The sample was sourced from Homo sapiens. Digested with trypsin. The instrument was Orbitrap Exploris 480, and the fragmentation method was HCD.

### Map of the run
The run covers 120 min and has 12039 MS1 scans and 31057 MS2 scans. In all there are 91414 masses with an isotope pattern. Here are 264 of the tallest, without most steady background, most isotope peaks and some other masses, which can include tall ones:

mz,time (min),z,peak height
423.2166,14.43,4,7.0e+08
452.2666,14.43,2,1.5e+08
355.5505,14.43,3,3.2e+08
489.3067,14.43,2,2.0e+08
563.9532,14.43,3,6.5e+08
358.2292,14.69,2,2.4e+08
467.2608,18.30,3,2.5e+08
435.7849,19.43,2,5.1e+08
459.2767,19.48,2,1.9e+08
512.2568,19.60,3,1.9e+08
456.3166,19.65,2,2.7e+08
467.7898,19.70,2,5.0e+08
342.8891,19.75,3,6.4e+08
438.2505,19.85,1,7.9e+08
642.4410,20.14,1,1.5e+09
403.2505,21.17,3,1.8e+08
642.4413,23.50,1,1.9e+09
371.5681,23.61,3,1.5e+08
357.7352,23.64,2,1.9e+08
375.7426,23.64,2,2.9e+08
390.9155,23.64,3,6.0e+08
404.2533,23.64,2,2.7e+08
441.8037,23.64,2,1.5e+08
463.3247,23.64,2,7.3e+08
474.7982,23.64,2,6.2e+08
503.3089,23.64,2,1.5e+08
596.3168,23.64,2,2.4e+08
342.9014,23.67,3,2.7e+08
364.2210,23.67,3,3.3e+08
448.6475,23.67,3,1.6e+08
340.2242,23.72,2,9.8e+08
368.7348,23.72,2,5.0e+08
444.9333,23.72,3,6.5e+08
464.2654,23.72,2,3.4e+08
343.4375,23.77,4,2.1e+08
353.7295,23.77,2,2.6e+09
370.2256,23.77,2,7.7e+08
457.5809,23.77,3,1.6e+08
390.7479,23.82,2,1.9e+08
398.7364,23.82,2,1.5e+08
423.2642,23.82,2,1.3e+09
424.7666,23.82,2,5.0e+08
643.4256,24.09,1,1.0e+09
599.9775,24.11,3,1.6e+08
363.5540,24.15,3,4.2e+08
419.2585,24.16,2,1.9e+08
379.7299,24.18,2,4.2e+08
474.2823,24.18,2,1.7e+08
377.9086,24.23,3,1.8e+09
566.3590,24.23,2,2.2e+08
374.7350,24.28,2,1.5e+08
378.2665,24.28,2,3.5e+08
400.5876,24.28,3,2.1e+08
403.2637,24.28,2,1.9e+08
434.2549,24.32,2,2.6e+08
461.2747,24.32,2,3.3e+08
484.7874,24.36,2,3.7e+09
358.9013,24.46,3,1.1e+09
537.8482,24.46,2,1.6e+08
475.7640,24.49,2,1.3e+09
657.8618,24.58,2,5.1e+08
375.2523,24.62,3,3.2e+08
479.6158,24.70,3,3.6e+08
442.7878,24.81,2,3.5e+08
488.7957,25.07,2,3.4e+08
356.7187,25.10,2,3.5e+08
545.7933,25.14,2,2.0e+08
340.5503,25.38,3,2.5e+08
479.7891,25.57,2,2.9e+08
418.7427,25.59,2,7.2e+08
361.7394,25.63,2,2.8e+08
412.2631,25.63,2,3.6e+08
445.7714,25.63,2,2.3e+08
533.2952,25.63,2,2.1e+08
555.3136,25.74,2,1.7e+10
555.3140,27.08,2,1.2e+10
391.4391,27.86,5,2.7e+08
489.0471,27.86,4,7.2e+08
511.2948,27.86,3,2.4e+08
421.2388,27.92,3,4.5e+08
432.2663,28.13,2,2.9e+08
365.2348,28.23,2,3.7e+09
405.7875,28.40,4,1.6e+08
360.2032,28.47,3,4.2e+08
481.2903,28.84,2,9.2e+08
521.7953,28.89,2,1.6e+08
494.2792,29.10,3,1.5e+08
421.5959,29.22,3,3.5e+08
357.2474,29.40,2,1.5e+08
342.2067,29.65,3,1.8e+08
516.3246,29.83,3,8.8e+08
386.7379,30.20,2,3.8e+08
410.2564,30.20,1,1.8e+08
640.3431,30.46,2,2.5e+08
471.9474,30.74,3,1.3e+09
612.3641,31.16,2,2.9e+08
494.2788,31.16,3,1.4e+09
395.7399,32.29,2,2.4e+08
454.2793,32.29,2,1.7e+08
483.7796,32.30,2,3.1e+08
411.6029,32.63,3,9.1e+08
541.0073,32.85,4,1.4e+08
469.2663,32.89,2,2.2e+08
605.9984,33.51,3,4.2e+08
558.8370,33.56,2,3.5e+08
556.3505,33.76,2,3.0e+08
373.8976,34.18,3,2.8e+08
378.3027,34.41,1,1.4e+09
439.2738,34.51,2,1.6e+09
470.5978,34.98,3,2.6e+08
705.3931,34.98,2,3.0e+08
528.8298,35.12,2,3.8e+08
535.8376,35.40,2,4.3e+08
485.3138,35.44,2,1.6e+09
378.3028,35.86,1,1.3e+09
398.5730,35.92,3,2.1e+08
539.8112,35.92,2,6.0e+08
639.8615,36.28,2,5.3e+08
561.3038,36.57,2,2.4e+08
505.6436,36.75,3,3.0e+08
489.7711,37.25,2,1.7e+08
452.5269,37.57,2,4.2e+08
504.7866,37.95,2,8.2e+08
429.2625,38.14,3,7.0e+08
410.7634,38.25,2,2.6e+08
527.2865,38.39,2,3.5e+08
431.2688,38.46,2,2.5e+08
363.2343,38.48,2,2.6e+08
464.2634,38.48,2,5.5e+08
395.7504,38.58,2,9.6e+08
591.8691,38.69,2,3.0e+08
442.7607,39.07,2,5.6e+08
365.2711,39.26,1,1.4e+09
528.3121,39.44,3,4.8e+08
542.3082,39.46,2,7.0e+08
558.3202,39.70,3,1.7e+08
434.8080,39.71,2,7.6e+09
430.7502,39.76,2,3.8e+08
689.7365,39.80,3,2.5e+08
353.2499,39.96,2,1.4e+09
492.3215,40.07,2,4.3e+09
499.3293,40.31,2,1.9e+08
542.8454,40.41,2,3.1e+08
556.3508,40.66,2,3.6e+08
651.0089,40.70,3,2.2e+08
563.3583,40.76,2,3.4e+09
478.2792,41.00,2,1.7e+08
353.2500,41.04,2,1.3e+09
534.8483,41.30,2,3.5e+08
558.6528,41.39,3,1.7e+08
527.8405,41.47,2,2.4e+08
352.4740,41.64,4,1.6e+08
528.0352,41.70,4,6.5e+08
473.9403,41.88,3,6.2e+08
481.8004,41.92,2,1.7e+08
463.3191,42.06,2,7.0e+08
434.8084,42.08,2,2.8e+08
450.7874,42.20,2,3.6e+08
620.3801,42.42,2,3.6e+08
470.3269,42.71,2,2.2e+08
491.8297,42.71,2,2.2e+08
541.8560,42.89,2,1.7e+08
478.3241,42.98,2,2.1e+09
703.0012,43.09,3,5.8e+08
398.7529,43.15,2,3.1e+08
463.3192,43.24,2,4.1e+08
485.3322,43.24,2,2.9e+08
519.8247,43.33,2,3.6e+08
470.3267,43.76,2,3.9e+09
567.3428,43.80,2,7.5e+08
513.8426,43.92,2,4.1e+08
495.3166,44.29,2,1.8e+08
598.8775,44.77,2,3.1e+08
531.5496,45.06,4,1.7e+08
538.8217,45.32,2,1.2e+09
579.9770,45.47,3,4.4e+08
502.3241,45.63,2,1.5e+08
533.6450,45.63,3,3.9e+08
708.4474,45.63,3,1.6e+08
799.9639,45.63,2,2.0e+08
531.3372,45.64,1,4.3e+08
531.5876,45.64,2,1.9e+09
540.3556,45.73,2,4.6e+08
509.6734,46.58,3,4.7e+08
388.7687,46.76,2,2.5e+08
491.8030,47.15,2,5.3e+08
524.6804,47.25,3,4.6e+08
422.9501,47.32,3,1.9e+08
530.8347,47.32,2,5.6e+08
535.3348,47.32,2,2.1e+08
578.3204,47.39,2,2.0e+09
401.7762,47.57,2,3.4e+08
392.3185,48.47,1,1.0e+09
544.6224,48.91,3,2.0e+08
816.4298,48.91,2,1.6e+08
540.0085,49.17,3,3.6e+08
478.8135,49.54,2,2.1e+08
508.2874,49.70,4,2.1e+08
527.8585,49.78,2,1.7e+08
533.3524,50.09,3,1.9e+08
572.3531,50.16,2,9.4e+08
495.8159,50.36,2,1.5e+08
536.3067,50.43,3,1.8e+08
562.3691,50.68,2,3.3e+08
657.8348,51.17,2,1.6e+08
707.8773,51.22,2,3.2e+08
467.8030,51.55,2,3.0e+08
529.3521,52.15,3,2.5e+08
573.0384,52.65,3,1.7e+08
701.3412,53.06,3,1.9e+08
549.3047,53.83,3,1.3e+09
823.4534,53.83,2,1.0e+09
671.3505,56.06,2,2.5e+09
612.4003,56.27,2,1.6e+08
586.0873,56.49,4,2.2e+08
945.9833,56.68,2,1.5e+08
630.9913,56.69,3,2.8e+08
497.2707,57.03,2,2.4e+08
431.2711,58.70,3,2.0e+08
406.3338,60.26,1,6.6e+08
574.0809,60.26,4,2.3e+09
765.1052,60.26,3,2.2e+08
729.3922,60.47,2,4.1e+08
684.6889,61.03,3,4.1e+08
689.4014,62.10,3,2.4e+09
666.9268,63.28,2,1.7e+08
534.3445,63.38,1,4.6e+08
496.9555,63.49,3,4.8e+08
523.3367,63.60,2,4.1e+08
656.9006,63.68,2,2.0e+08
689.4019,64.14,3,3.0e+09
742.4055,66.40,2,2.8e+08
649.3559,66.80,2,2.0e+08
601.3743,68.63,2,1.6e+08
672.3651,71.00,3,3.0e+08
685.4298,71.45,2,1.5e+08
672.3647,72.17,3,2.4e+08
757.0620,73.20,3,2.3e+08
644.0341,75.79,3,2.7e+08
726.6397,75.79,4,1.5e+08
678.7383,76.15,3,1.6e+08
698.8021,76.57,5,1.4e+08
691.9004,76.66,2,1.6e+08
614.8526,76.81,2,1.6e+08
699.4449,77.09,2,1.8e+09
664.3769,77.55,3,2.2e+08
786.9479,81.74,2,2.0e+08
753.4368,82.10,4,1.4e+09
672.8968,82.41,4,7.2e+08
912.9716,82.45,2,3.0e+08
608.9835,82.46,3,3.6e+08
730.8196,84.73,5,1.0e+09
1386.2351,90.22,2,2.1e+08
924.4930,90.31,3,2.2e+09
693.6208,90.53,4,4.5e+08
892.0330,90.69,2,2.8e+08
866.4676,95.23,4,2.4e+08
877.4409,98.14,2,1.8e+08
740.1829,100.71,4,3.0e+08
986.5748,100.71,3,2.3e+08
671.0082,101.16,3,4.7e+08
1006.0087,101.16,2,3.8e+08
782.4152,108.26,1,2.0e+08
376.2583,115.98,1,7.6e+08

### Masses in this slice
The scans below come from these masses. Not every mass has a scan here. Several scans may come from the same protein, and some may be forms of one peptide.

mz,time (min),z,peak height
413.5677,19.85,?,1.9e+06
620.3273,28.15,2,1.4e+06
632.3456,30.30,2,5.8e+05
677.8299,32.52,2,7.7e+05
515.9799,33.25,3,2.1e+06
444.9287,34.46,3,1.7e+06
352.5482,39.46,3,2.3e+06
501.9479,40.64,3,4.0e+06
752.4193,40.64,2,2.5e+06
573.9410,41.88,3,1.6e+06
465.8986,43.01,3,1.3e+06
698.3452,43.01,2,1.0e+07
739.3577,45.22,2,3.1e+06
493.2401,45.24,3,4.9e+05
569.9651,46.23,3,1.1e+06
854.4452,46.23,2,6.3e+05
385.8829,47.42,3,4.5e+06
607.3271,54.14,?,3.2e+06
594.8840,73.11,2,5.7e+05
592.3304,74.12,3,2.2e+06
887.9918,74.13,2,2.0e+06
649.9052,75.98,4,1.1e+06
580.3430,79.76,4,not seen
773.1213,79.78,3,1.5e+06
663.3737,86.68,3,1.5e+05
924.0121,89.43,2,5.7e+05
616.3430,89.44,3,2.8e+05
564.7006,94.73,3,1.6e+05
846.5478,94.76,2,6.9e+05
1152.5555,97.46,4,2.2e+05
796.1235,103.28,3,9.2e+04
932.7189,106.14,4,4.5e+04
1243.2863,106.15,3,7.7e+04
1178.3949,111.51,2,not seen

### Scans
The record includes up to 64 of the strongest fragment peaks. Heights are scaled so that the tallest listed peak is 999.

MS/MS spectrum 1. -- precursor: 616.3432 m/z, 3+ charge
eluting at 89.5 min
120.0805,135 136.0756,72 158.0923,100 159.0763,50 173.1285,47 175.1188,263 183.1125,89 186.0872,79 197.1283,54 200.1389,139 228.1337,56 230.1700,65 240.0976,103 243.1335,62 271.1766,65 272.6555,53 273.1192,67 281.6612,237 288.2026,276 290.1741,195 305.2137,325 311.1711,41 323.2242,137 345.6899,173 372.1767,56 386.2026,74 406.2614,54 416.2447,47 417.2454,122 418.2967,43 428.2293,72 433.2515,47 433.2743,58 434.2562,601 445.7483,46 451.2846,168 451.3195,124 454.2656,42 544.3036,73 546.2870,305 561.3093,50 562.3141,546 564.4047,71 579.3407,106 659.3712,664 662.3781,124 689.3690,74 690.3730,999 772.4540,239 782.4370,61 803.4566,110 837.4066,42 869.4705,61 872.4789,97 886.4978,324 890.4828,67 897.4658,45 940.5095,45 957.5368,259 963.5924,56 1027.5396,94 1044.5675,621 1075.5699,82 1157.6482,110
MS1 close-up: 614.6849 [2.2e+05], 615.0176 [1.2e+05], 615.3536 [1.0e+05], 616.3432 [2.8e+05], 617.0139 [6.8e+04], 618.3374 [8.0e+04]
Labelled peaks:
y1-NH3	158.09
int. SA	159.08
y1	175.12
int. AN	186.09
int. NI-CO	200.14
int. NI	228.13
int. IE	243.13
y2-NH3	271.18
int. SAN	273.12
y2	288.20
cleaved tag	305.21
int. IEE	372.18
int. LSAN	386.20
a1	406.26
y3	417.25
b1	434.26
b2-H2O	544.30
y4	546.29
b2	562.31
y5	659.37
a3	662.38
b3	690.37
y6	772.45
b4	803.46
y7-NH3	869.47
b5-H2O	872.48
y7	886.50
b5	890.48
y8-NH3	940.51
y8	957.54
y9-NH3	1027.54
y9	1044.57
b7	1075.57
y10	1157.65
Ranked matches: {"[TMTpro]-EQQLSANIIEELR": "99%"}

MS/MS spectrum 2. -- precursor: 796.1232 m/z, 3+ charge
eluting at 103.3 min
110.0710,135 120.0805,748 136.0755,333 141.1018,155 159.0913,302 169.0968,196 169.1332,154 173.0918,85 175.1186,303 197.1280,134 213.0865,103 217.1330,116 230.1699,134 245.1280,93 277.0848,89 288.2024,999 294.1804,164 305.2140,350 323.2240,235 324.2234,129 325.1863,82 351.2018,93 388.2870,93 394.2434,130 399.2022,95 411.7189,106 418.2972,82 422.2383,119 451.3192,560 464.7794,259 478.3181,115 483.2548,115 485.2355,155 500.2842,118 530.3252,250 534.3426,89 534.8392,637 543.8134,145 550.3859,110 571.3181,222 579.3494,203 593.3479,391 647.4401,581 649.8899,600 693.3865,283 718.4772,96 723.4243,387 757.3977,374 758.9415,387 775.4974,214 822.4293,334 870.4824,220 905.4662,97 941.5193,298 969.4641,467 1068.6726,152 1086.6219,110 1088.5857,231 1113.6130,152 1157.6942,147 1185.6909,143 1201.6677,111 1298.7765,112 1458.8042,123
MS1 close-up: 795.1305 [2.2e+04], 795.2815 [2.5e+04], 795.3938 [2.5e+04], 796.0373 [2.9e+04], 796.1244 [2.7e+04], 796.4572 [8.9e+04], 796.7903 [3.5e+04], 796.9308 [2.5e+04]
Labelled peaks:
imm. F	120.08
int. PA-CO	141.10
imm. W	159.09
int. PA	169.10
y1	175.12
int. PD	213.09
y2	288.20
cleaved tag	305.21
b1	418.30
b6++	464.78
y4-NH3	483.25
y4	500.28
b8++	543.81
y5	571.32
b9++	593.35
b10++	649.89
b11++	723.42
y6	757.40
b12++	758.94
y7	870.48
y8	941.52
b8	1086.62
y9	1088.59
a9	1157.69
b9	1185.69
y10	1201.67
b10	1298.78
y13	1458.80
Ranked matches: {"[TMTpro]-IRPAADTGVLFALWAPDLR": "99%"}

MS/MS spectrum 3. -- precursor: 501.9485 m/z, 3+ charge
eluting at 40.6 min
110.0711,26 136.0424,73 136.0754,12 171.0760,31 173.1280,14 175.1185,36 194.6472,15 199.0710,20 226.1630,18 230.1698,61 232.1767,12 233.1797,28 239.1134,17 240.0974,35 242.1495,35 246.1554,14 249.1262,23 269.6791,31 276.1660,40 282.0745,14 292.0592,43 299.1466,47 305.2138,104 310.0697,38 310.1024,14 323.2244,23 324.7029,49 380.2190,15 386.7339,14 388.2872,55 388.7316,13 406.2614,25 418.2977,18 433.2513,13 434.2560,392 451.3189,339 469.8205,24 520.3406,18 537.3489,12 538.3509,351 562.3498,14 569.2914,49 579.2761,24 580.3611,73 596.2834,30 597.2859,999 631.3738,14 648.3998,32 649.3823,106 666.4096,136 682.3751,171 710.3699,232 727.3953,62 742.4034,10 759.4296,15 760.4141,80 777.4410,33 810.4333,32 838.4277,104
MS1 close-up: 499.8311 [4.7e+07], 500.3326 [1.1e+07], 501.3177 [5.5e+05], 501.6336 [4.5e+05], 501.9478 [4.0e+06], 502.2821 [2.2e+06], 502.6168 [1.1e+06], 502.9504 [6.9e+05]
Labelled peaks:
y1++	226.16
int. LQ	242.15
y2++	269.68
cleaved tag	305.21
y3-H2O++	324.70
y4-H2O++	388.73
a1	406.26
b1	434.26
y1	451.32
y2-H2O	520.34
y2	538.35
a2	569.29
b2-H2O	579.28
b2	597.29
y3-H2O	648.40
y3-NH3	649.38
y3	666.41
a3	682.38
b3	710.37
y4-NH3	777.44
a4	810.43
b4	838.43
Ranked matches: {"[TMTpro]-EM[Dioxidation]LQQSK[TMTpro]": "90%"}

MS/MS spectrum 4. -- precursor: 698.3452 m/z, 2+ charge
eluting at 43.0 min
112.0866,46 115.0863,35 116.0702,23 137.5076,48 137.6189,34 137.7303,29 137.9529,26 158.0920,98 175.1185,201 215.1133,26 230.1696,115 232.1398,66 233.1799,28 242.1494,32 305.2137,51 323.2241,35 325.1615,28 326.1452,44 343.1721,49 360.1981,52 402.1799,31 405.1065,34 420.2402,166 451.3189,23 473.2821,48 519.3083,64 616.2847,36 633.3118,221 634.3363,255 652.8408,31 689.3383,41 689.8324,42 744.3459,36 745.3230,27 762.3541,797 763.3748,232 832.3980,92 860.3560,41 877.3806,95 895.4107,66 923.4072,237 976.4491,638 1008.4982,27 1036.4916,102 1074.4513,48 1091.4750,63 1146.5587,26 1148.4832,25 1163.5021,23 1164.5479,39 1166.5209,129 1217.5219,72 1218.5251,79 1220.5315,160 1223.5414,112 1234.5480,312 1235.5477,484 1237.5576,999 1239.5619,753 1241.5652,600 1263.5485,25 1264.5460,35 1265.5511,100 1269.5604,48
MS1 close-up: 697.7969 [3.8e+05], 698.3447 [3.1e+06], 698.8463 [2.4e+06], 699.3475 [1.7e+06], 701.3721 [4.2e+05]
Labelled peaks:
imm. R-NH3	112.09
y1-NH3	158.09
y1	175.12
y2-NH3	215.11
y2	232.14
int. LQ	242.15
cleaved tag	305.21
y3-NH3	343.17
y3	360.20
int. C[Carbamidomethyl]LQ	402.18
int. DEC[Carbamidomethyl]	405.11
b1	420.24
y4	473.28
b2	519.31
y5-NH3	616.28
y5	633.31
b3	634.34
precursor-H2O++	689.34
precursor-NH3++	689.83
y6-H2O	744.35
y6-NH3	745.32
y6	762.35
b4	763.37
y7-NH3	860.36
y7	877.38
a5	895.41
b5	923.41
y8	976.45
a6	1008.50
b6	1036.49
b7	1164.55
Ranked matches: {"[TMTpro]-DVDEC[Carbamidomethyl]LQGR": "99%"}

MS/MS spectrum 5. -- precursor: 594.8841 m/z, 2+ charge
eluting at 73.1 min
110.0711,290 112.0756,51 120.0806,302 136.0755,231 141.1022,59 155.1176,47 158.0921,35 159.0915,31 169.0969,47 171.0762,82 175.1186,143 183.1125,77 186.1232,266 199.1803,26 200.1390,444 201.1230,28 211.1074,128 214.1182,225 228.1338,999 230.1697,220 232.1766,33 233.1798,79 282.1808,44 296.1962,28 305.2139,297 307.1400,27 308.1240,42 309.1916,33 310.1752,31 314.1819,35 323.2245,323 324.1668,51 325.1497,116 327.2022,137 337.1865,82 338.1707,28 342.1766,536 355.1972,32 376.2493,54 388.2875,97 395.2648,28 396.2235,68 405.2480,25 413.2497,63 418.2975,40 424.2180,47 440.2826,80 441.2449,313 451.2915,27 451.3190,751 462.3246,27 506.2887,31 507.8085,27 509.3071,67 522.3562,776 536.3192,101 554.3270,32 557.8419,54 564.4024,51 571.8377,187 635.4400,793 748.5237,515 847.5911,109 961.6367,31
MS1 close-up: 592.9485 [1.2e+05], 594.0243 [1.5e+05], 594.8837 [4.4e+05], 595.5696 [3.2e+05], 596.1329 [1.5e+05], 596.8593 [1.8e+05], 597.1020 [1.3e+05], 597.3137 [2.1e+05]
Labelled peaks:
int. NV-CO	186.12
a2	200.14
b2-NH3	211.11
int. NV	214.12
b2	228.13
cleaved tag	305.21
a3	314.18
b3-H2O	324.17
b3-NH3	325.15
int. LNV	327.20
b3	342.18
a4	413.25
b4-NH3	424.22
int. LNVI	440.28
b4	441.24
y1	451.32
y2	522.36
b5-H2O	536.32
b5	554.33
y3	635.44
y4	748.52
y5	847.59
y6	961.64
Ranked matches: {"NLNVILAK[TMTpro]": "99%"}

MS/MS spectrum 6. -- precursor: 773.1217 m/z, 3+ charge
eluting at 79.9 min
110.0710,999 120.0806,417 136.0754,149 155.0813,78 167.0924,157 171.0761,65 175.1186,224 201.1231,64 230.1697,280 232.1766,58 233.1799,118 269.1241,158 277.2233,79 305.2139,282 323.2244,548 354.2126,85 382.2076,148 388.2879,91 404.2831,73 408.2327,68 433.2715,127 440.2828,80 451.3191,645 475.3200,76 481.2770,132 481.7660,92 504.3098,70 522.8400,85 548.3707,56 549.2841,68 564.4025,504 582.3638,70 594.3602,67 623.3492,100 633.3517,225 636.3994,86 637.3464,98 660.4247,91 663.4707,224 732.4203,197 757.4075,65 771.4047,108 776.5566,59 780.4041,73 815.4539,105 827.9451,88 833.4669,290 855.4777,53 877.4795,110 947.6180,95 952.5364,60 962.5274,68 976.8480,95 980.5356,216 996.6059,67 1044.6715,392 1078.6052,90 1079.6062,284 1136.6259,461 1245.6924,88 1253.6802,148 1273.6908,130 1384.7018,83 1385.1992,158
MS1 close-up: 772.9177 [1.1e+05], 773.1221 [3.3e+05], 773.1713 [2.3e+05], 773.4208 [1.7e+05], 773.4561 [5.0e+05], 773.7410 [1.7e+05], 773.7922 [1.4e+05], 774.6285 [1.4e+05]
Labelled peaks:
imm. H	110.07
imm. F	120.08
int. PG	155.08
int. VT	201.12
int. PGN	269.12
cleaved tag	305.21
int. PGNL	382.21
b1	433.27
int. NLVI	440.28
y1	451.32
int. PGNLV	481.28
b2	504.31
y7++	522.84
y2	564.40
int. PGNLVI	594.36
b3	633.35
b9++	637.35
y3	663.47
b4	732.42
b12++	771.40
y4	776.56
b5-H2O	815.45
b13++	827.95
b5	833.47
b14++	877.48
y6	947.62
a6	952.54
b6-H2O	962.53
b6	980.54
y7	1044.67
b7	1079.61
b8	1136.63
a9	1245.69
b9	1273.69
Ranked matches: {"[TMTpro]-QAEVTFVGHPGNLVIK[TMTpro]": "99%"}

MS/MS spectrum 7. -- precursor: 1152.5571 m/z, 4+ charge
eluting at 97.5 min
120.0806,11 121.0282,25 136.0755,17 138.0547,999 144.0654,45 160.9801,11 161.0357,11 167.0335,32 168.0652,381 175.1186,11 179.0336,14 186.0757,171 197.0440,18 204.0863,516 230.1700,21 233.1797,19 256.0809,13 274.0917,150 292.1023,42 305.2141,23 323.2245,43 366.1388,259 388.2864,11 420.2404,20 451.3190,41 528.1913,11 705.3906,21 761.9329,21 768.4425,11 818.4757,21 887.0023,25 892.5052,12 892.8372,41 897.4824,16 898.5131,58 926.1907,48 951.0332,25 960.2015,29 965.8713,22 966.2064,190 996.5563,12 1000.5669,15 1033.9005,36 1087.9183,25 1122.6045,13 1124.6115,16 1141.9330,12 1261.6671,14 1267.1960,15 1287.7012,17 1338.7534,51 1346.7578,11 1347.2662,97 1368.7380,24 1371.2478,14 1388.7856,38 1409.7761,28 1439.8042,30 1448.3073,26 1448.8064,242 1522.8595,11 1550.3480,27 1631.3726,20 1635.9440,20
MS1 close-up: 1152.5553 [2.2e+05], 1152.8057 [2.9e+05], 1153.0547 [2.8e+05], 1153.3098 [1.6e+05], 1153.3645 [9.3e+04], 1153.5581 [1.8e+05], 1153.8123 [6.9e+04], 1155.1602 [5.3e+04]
Labelled peaks: no assignments
Ranked matches: none found

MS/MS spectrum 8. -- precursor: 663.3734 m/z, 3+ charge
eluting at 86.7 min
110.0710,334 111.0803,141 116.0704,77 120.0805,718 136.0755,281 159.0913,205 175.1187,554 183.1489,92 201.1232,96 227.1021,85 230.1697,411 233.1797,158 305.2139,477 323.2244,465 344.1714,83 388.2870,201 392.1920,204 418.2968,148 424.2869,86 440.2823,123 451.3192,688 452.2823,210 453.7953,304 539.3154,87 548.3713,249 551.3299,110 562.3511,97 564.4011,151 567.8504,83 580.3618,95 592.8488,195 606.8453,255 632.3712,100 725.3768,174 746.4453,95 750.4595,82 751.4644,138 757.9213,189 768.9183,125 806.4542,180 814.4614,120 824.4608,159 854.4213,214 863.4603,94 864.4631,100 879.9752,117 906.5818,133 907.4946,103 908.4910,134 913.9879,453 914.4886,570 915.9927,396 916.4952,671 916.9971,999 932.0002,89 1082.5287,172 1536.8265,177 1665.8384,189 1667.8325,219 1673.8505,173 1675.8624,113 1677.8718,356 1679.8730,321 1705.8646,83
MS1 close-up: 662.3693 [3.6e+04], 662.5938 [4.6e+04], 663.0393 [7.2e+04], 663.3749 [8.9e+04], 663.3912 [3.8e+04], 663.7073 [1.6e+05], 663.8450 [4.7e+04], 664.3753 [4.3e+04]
Labelled peaks:
imm. F	120.08
imm. W	159.09
y1	175.12
cleaved tag	305.21
y2-NH3	344.17
a1	424.29
b1	452.28
y4++	453.80
b2	539.32
y6++	567.85
y7++	632.37
b4	725.38
b8++	757.92
y10++	768.92
b9++	814.46
b5	854.42
y4	906.58
b10++	907.49
b7	1082.53
y10	1536.83
Ranked matches: {"[TMTpro]-FSGEELDK[TMTpro]LWR": "99%"}

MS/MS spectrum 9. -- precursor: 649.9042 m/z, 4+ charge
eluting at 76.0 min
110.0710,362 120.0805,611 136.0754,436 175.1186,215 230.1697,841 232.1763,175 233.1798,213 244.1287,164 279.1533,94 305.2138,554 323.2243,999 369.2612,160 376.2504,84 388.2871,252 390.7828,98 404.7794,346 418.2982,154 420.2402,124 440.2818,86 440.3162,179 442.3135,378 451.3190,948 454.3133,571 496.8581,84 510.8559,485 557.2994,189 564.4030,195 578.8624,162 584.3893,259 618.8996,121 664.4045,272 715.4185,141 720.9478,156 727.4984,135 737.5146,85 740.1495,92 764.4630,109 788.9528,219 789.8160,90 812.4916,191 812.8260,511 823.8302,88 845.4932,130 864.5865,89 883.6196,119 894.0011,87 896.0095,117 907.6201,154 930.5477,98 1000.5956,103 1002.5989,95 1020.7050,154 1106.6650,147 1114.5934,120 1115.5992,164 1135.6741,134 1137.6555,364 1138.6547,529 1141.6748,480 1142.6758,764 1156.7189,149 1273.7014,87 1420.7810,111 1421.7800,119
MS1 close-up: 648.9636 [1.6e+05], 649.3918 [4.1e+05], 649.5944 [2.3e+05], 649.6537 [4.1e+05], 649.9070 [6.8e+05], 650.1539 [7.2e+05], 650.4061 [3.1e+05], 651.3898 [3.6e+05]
Labelled peaks:
imm. F	120.08
cleaved tag	305.21
b1++	369.26
b2++	404.78
y2++	442.31
y1	451.32
b3++	454.31
b4++	510.86
y5++	578.86
b5++	584.39
b6++	664.40
y7++	715.42
b7++	720.95
b1	737.51
b8++	764.46
y8++	788.95
y9++	845.49
y2	883.62
b3	907.62
y11++	930.55
b4	1020.71
y5	1156.72
Ranked matches: {"[TMTpro]-K[TMTpro]AVIFC[Carbamidomethyl]LSADK[TMTpro]K[TMTpro]": "99%"}

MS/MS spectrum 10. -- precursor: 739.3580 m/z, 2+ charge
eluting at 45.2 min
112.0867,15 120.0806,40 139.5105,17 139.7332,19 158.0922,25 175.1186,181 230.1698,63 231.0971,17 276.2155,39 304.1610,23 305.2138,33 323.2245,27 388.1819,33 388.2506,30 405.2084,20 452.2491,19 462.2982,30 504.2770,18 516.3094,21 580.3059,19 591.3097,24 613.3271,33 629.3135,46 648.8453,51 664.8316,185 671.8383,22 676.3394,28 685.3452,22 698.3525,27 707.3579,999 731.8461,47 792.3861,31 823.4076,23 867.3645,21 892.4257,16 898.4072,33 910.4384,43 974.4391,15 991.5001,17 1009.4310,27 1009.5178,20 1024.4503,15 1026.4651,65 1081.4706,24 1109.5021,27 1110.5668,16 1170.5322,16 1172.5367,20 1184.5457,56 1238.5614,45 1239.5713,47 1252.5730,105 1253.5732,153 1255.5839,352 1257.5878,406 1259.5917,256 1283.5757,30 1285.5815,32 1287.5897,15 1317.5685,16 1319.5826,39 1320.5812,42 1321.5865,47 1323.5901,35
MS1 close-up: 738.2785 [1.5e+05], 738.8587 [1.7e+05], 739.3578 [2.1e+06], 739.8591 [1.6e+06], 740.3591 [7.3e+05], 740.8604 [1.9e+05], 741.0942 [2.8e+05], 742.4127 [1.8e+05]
Labelled peaks:
imm. R-NH3	112.09
imm. F	120.08
y1-NH3	158.09
y1	175.12
y2	304.16
cleaved tag	305.21
y3-NH3	388.18
y3	405.21
b1	452.25
y4	504.28
b2-CH4SO	516.31
b2	580.31
y5	591.31
b3-CH4SO	676.34
precursor-CH4SO++	707.36
b4-CH4SO	823.41
y7	898.41
b5-CH4SO	910.44
b5	974.44
y8-NH3	1009.43
y8	1026.47
b8-H2O	1285.58
Ranked matches: {"[TMTpro]-M[Oxidation]QC[Carbamidomethyl]FSVTER": "90%"}

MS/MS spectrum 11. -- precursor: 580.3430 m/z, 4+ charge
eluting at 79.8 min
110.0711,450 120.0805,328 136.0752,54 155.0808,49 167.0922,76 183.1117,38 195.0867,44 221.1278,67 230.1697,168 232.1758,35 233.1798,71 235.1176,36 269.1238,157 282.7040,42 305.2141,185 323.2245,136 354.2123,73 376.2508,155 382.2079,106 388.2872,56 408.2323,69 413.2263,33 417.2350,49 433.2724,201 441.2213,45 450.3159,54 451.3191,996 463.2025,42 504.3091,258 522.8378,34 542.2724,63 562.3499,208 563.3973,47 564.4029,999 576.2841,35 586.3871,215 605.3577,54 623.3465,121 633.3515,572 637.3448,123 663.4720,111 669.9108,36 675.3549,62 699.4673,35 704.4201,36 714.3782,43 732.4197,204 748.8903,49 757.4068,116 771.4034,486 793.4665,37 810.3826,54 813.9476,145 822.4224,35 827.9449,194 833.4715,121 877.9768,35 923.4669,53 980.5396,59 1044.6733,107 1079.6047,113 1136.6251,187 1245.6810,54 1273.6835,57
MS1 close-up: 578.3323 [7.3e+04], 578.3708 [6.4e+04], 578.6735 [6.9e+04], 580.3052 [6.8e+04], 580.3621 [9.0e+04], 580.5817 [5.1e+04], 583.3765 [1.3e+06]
Labelled peaks:
imm. H	110.07
imm. F	120.08
int. PG	155.08
int. GH-CO	167.09
int. GH	195.09
int. HP	235.12
int. PGN	269.12
y2++	282.70
cleaved tag	305.21
int. PGNL	382.21
b1	433.27
int. FVGH	441.22
y1	451.32
b2	504.31
y7++	522.84
y2	564.40
y14+++	605.36
b3	633.35
b9++	637.34
y3	663.47
a4	704.42
b11++	714.38
b4	732.42
b12++	771.40
y12++	793.47
b13++	827.94
b5	833.47
b6	980.54
y7	1044.67
b7	1079.60
b8	1136.63
a9	1245.68
b9	1273.68
Ranked matches: {"[TMTpro]-QAEVTFVGHPGNLVIK[TMTpro] isolated at M+1": "99%"}

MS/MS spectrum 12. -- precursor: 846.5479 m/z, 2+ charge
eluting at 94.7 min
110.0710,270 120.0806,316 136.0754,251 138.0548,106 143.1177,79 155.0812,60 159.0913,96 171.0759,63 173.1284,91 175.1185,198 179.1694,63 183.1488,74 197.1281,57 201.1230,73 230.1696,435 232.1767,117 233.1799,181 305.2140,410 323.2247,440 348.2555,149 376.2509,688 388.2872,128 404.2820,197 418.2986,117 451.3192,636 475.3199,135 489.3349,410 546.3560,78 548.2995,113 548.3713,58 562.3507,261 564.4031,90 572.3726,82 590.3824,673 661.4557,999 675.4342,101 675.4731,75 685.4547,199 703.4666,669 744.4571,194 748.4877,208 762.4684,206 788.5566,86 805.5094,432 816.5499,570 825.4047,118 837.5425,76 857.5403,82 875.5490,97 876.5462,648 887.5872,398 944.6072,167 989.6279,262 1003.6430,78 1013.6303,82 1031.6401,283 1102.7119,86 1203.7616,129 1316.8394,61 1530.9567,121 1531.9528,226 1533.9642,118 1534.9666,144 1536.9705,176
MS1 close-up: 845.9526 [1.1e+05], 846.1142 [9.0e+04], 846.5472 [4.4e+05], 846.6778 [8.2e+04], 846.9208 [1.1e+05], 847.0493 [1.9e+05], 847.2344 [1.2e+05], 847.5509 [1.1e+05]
Labelled peaks:
cleaved tag	305.21
a1	348.26
b1	376.25
y1	451.32
b2	489.33
y2	564.40
b3-H2O	572.37
b3	590.38
y3	661.46
a4	675.47
b4-H2O	685.45
b4	703.47
y4	748.49
a5	788.56
y5	805.51
b5	816.55
precursor-H2O++	837.54
y6	876.55
b6	887.59
b7	944.61
y7	989.63
a8	1003.64
b8-H2O	1013.63
b8	1031.64
y8	1102.71
y9	1203.76
y10	1316.84
Ranked matches: {"[TMTpro]-ALTLIAGSPLK[TMTpro]": "99%"}

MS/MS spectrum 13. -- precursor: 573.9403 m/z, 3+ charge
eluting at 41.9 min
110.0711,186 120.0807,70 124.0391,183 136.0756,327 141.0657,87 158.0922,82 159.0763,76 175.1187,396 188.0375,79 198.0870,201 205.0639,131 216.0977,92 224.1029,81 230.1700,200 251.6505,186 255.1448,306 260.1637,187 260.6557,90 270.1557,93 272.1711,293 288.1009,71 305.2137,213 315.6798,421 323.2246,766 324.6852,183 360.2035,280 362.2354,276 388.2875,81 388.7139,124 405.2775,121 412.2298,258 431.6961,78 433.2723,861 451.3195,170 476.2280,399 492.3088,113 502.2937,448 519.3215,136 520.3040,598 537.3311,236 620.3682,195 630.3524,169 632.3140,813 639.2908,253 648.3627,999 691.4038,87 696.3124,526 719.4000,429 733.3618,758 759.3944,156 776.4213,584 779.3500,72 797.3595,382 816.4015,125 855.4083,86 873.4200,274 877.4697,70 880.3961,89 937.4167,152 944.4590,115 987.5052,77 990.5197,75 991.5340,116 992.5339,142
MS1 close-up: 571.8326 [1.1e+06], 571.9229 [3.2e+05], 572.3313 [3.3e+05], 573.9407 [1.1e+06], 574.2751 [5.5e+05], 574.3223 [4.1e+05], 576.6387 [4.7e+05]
Labelled peaks:
imm. Y	136.08
int. AS-H2O	141.07
y1-NH3	158.09
int. AS	159.08
y1	175.12
int. SQ-H2O	198.09
int. GM[Oxidation]	205.06
int. SQ	216.10
y2-NH3	255.14
y2	272.17
cleaved tag	305.21
b1	362.24
a2	405.28
y4-CH4SO	412.23
b2	433.27
y4	476.23
a3	492.31
b3-H2O	502.29
b3	520.30
a4	620.37
b4-H2O	630.35
y6-CH4SO	632.31
y5	639.29
b4	648.36
a5	691.40
y6	696.31
b5	719.40
y7-CH4SO	733.36
b6-NH3	759.39
b6	776.42
y7-H2O	779.35
y7	797.36
y8-CH4SO	880.40
y9-CH4SO	937.42
Ranked matches: {"[TMTpro]-GASQAGM[Oxidation]TGYGM[Oxidation]PR": "99%"}

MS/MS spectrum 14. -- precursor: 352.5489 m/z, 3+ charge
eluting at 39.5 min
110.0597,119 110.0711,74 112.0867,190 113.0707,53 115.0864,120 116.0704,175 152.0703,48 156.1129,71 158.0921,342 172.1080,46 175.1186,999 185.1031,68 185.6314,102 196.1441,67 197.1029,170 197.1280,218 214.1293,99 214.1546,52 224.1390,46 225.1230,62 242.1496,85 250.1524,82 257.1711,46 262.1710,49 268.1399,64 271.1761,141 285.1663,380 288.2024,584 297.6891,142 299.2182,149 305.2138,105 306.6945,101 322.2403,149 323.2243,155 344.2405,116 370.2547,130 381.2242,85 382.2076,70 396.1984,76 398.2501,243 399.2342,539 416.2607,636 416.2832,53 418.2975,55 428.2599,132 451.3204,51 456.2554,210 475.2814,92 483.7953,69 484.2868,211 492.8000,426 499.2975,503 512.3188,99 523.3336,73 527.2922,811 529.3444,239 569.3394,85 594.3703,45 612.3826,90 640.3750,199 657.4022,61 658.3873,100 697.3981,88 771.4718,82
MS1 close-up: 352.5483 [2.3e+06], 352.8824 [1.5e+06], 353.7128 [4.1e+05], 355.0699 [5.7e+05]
Labelled peaks:
imm. R-NH3	112.09
y1-NH3	158.09
y1	175.12
int. GR	214.13
int. LQ-CO	214.15
int. LQ	242.15
a3	257.17
b3-NH3	268.14
y2-NH3	271.18
b3	285.17
y2	288.20
a4	370.25
b4-NH3	381.22
b4	398.25
y3-NH3	399.23
y3	416.26
int. GRLE	456.26
y8-H2O++	483.80
y8-NH3++	484.29
y8++	492.80
a5	499.30
y4-NH3	512.32
b5	527.29
y4	529.34
a6	612.38
b6	640.38
y5	658.39
y6	771.47
Ranked matches: {"AGRLELQLR": "99%"}

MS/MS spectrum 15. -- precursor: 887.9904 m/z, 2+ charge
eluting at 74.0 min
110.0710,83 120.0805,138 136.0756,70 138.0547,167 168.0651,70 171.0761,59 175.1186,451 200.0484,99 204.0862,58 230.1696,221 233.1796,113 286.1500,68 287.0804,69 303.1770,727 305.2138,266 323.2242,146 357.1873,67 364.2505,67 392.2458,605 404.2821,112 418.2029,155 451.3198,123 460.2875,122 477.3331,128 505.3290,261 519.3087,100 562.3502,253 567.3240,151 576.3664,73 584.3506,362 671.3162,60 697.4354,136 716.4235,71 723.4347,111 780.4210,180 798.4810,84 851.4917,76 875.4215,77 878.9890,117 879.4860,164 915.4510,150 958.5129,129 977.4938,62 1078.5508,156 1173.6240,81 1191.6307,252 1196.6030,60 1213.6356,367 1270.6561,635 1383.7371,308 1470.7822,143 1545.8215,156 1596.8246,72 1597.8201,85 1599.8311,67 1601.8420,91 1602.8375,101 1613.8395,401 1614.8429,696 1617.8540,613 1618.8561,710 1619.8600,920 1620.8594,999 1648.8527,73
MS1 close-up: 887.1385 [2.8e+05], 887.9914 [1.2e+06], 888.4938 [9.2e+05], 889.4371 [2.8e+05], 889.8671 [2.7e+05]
Labelled peaks:
y1	175.12
y2-NH3	286.15
y2	303.18
cleaved tag	305.21
y3-NH3	357.19
a1	364.25
b1	392.25
a2	477.33
b2	505.33
b3	562.35
y5-NH3	567.32
y5	584.35
y6	697.44
b5	716.42
y7	798.48
precursor-H2O++	878.99
precursor-NH3++	879.49
y8	958.51
b7	977.49
b8	1078.55
b9-H2O	1173.62
b9	1191.63
y11-NH3	1196.60
y11	1213.64
y12	1270.66
y13	1383.74
Ranked matches: {"[TMTpro]-SLGPGTC[Carbamidomethyl]TLPLAQR": "99%"}

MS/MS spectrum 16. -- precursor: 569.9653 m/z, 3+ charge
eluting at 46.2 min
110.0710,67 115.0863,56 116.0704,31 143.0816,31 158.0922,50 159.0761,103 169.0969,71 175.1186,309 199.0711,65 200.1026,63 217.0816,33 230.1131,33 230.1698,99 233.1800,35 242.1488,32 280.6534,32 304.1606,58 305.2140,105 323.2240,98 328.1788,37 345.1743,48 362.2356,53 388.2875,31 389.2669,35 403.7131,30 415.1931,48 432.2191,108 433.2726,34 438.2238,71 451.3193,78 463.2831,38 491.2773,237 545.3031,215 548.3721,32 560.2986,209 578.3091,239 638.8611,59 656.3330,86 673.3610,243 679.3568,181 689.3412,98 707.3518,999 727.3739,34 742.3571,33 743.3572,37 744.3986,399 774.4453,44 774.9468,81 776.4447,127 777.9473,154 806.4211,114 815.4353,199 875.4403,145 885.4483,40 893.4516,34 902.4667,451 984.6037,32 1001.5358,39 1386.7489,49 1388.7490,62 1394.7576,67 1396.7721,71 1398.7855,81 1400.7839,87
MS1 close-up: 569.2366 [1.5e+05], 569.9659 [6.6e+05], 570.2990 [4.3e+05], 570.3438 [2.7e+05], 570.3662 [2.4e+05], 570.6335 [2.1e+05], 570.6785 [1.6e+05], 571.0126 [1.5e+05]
Labelled peaks:
int. AA-CO	115.09
int. AA	143.08
y1-NH3	158.09
int. SA	159.08
y1	175.12
int. Q[Deamidated]S-H2O	199.07
int. AQ	200.10
int. Q[Deamidated]S	217.08
int. SAA	230.11
int. QL	242.15
y2	304.16
cleaved tag	305.21
y5-H2O++	328.18
b1	362.24
y3-NH3	415.19
y3	432.22
a2	463.28
b2	491.28
y4	545.30
b3-H2O	560.30
b3	578.31
y5-NH3	656.33
y5	673.36
a4	679.36
b4-H2O	689.34
b4	707.35
y6-NH3	727.37
y6	744.40
b5	806.42
y7	815.44
b6-H2O	875.44
y8-NH3	885.45
b6	893.45
y8	902.47
y9	1001.54
Ranked matches: {"[TMTpro]-GQ[Deamidated]SEVSAAQLQER": "99%"}

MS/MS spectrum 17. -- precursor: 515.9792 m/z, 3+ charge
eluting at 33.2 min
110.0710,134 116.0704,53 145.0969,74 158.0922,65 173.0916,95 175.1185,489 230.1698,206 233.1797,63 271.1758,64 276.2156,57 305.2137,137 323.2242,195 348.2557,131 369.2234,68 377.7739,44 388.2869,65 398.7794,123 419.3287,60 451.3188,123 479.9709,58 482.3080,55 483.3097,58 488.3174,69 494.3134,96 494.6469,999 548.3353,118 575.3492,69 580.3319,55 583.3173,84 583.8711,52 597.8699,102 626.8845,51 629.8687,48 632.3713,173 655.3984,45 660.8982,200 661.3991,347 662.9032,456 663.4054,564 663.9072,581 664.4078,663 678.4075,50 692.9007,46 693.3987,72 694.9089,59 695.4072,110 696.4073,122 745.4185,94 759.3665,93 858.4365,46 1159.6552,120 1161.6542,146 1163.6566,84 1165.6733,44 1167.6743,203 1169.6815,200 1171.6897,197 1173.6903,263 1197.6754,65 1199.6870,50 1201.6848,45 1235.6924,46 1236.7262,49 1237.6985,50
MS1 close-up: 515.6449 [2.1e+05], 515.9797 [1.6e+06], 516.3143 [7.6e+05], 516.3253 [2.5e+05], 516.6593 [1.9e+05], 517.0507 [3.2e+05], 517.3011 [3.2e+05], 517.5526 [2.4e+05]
Labelled peaks:
y1-NH3	158.09
y1	175.12
y2-NH3	271.18
cleaved tag	305.21
y4	488.32
precursor-CH4SO+++	494.65
y5	575.35
b5++	580.33
b6++	629.87
y7-CH4SO	745.42
b5	1159.66
Ranked matches: {"[TMTpro]-K[TMTpro]SM[Oxidation]STVIR": "90%"}

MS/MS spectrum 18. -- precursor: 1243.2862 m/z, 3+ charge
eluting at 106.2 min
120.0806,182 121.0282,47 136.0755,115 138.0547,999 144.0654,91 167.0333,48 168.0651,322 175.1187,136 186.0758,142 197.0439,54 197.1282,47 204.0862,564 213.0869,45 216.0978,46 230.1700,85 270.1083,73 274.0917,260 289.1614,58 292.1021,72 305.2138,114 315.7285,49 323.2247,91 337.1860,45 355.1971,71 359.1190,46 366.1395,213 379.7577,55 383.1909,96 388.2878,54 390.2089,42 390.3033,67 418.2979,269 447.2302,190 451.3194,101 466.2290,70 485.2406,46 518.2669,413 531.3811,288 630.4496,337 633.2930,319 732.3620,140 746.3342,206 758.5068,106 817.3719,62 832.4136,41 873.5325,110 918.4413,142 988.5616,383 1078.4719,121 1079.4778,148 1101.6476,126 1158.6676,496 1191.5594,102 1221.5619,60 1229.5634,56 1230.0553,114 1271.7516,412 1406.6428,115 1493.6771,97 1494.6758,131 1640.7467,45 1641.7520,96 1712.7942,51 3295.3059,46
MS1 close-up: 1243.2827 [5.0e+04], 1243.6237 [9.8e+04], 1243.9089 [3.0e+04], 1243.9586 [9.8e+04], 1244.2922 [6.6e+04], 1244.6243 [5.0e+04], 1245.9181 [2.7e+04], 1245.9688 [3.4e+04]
Labelled peaks:
imm. F	120.08
y1	175.12
int. PN[Deamidated]	213.09
int. SQ	216.10
int. PN[Deamidated]G	270.11
y2	289.16
cleaved tag	305.21
int. QDD	359.12
int. GLPN[Deamidated]	383.19
y3	390.21
a1	390.30
b1	418.30
y4	447.23
y5	518.27
b2	531.38
b3	630.45
y6	633.29
y7	732.36
b4	758.51
b5	873.53
y8	918.44
b6	988.56
y9	1078.47
y9 isotope	1079.48
b7	1101.65
b8	1158.67
y10	1191.56
b9	1271.75
y12	1406.64
y13	1493.68
y13 isotope	1494.68
y14	1640.75
Ranked matches: {"[TMTpro]-ILVQDDLGLPN[Deamidated]GLTFDAFSSQLC[Carbamidomethyl]WVDAGTNR": "95%"}

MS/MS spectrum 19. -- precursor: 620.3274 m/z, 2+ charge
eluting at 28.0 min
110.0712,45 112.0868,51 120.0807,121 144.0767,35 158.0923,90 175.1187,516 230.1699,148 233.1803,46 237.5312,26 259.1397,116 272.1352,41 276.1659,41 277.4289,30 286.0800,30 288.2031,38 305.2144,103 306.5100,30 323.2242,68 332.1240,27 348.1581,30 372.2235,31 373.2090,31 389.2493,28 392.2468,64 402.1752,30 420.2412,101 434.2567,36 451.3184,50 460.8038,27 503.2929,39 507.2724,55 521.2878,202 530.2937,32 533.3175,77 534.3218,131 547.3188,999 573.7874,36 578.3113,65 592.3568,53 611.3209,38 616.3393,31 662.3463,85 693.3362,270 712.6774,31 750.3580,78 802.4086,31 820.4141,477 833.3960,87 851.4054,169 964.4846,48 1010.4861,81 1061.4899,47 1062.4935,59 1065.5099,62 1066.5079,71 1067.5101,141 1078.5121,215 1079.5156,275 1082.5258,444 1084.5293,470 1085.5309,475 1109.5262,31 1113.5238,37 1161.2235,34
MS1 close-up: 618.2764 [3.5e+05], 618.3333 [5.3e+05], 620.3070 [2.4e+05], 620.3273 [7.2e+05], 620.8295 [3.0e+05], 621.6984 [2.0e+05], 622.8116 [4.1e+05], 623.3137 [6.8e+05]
Labelled peaks:
imm. R-NH3	112.09
y1-NH3	158.09
y1	175.12
y2-NH3	259.14
y2	276.17
cleaved tag	305.21
y3-NH3	372.22
int. GTIT	373.21
y3	389.25
a1	392.25
b1	420.24
b2	507.27
y5-NH3	530.29
y5	547.32
b3	578.31
precursor-H2O++	611.32
y6	662.35
b4	693.34
b5	750.36
y8-H2O	802.41
y8	820.41
b6-H2O	833.40
b6	851.41
b7	964.48
Ranked matches: {"[TMTpro]-DSADGTITR": "99%"}

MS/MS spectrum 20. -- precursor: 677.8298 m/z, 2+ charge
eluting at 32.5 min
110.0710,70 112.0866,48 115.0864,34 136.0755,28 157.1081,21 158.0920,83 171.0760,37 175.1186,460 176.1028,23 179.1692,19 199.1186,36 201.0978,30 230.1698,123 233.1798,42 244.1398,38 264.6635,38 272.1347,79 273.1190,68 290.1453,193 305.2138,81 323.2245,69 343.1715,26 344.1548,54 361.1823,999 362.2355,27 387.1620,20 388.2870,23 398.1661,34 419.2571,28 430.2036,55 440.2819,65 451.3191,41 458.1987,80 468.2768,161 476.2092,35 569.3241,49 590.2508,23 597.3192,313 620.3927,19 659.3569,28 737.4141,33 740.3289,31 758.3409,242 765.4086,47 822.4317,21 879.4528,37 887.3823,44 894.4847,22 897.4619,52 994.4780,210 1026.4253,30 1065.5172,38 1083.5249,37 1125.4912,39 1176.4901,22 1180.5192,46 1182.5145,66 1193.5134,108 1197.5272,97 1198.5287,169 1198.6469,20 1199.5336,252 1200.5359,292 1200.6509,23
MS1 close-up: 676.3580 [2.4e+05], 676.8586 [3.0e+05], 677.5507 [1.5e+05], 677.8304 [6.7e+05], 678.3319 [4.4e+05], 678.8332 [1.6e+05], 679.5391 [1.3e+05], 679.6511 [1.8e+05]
Labelled peaks:
imm. R-NH3	112.09
imm. Y	136.08
y1-H2O	157.11
y1-NH3	158.09
y1	175.12
y2-H2O	272.13
y2-NH3	273.12
y2	290.15
cleaved tag	305.21
y3-H2O	343.17
y3-NH3	344.15
y3	361.18
int. PAGGD	398.17
a1	440.28
y4-H2O	458.20
b1	468.28
y4	476.21
a2	569.32
y6	590.25
b2	597.32
a4	737.41
y8-H2O	740.33
y8	758.34
b4	765.41
b5	822.43
b6	879.45
y9	887.38
b7	994.48
b8	1065.52
Ranked matches: {"[TMTpro]-YEPAGGDAN[Deamidated]R": "99%"}

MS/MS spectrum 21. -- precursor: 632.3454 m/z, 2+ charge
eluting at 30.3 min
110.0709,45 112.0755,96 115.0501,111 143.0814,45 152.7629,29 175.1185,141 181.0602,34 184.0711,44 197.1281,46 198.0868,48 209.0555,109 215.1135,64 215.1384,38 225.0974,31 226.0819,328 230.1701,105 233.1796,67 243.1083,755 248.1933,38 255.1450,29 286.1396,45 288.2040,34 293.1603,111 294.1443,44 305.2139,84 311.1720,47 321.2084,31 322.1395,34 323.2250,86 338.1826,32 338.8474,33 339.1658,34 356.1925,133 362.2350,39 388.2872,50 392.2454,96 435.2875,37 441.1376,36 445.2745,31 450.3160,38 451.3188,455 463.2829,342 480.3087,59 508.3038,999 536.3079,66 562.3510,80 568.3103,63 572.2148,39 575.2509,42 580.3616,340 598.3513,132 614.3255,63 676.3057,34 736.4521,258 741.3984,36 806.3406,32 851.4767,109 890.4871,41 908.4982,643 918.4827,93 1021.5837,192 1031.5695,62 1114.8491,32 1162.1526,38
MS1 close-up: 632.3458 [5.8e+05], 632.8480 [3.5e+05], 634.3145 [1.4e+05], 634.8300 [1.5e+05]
Labelled peaks: no assignments
Ranked matches: no reliable match

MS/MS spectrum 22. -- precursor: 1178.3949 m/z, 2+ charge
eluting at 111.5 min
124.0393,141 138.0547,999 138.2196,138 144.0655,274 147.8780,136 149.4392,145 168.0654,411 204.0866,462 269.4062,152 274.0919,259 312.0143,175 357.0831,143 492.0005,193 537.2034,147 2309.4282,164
Labelled peaks: no assignments
Ranked matches: unidentified

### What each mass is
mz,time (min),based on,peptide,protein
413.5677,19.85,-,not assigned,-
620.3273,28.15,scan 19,[TMTpro]-DSADGTITR,SRPX2
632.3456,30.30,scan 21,not assigned,-
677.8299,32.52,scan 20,[TMTpro]-YEPAGGDAN[Deamidated]R,LTBP2
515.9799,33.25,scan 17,[TMTpro]-K[TMTpro]SM[Oxidation]STVIR,ATP2B4 (or a close relative)
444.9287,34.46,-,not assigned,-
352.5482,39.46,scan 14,AGRLELQLR,GAS6
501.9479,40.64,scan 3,[TMTpro]-EM[Dioxidation]LQQSK[TMTpro],HSP90AB1 (or a close relative)
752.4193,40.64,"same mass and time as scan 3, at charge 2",[TMTpro]-EM[Dioxidation]LQQSK[TMTpro],HSP90AB1 (or a close relative)
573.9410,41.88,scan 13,[TMTpro]-GASQAGM[Oxidation]TGYGM[Oxidation]PR,TAGLN2 (or a close relative)
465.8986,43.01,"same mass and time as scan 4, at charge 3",[TMTpro]-DVDEC[Carbamidomethyl]LQGR,GAS6
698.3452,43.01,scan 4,[TMTpro]-DVDEC[Carbamidomethyl]LQGR,GAS6
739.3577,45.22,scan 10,[TMTpro]-M[Oxidation]QC[Carbamidomethyl]FSVTER,GAS6
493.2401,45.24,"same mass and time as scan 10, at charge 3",[TMTpro]-M[Oxidation]QC[Carbamidomethyl]FSVTER,GAS6
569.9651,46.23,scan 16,[TMTpro]-GQ[Deamidated]SEVSAAQLQER,GAS6
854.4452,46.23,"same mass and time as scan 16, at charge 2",[TMTpro]-GQ[Deamidated]SEVSAAQLQER,GAS6
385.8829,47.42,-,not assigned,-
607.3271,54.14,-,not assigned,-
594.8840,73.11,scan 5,NLNVILAK[TMTpro],LRPAP1
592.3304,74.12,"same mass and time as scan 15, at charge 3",[TMTpro]-SLGPGTC[Carbamidomethyl]TLPLAQR,LTBP2
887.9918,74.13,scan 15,[TMTpro]-SLGPGTC[Carbamidomethyl]TLPLAQR,LTBP2
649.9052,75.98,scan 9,[TMTpro]-K[TMTpro]AVIFC[Carbamidomethyl]LSADK[TMTpro]K[TMTpro],DSTN
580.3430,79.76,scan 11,[TMTpro]-QAEVTFVGHPGNLVIK[TMTpro] isolated at M+1,NID1
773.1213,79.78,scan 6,[TMTpro]-QAEVTFVGHPGNLVIK[TMTpro],NID1
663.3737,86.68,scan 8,[TMTpro]-FSGEELDK[TMTpro]LWR,LRPAP1
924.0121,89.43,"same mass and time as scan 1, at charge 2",[TMTpro]-EQQLSANIIEELR,SRPX2
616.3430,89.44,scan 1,[TMTpro]-EQQLSANIIEELR,SRPX2
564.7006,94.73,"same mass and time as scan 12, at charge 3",[TMTpro]-ALTLIAGSPLK[TMTpro],CAND1
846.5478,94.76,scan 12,[TMTpro]-ALTLIAGSPLK[TMTpro],CAND1
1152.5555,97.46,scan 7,not assigned,-
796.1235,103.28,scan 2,[TMTpro]-IRPAADTGVLFALWAPDLR,GAS6
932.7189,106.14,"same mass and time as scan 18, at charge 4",[TMTpro]-ILVQDDLGLPN[Deamidated]GLTFDAFSSQLC[Carbamidomethyl]WVDAGTNR,NID1
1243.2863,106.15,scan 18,[TMTpro]-ILVQDDLGLPN[Deamidated]GLTFDAFSSQLC[Carbamidomethyl]WVDAGTNR,NID1
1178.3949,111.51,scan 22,not assigned,-

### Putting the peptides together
- Scans 1 and 19: 2 peptides of Sushi repeat-containing protein SRPX2 (SRPX2, O60687). These scans cover residues 212-220 and 394-406 of its 465 residues.
- Scans 2, 4, 10, 14 and 16: 5 peptides of Growth arrest-specific protein 6 (GAS6, Q14393). These scans cover residues 238-246, 352-360, 468-476, 513-531 and 595-607 of its 678 residues.
- Scans 5 and 8: 2 peptides of Alpha-2-macroglobulin receptor-associated protein (LRPAP1, P30533). These scans cover residues 114-121 and 164-174 of its 357 residues.
- Scans 6, 11 and 18: 2 peptides of Nidogen-1 (NID1, P14543). These scans cover residues 519-534 and 1102-1132 of its 1247 residues.
- Scans 15 and 20: 2 peptides of Latent-transforming growth factor beta-binding protein 2 (LTBP2, Q14767). These scans cover residues 43-52 and 677-690 of its 1821 residues.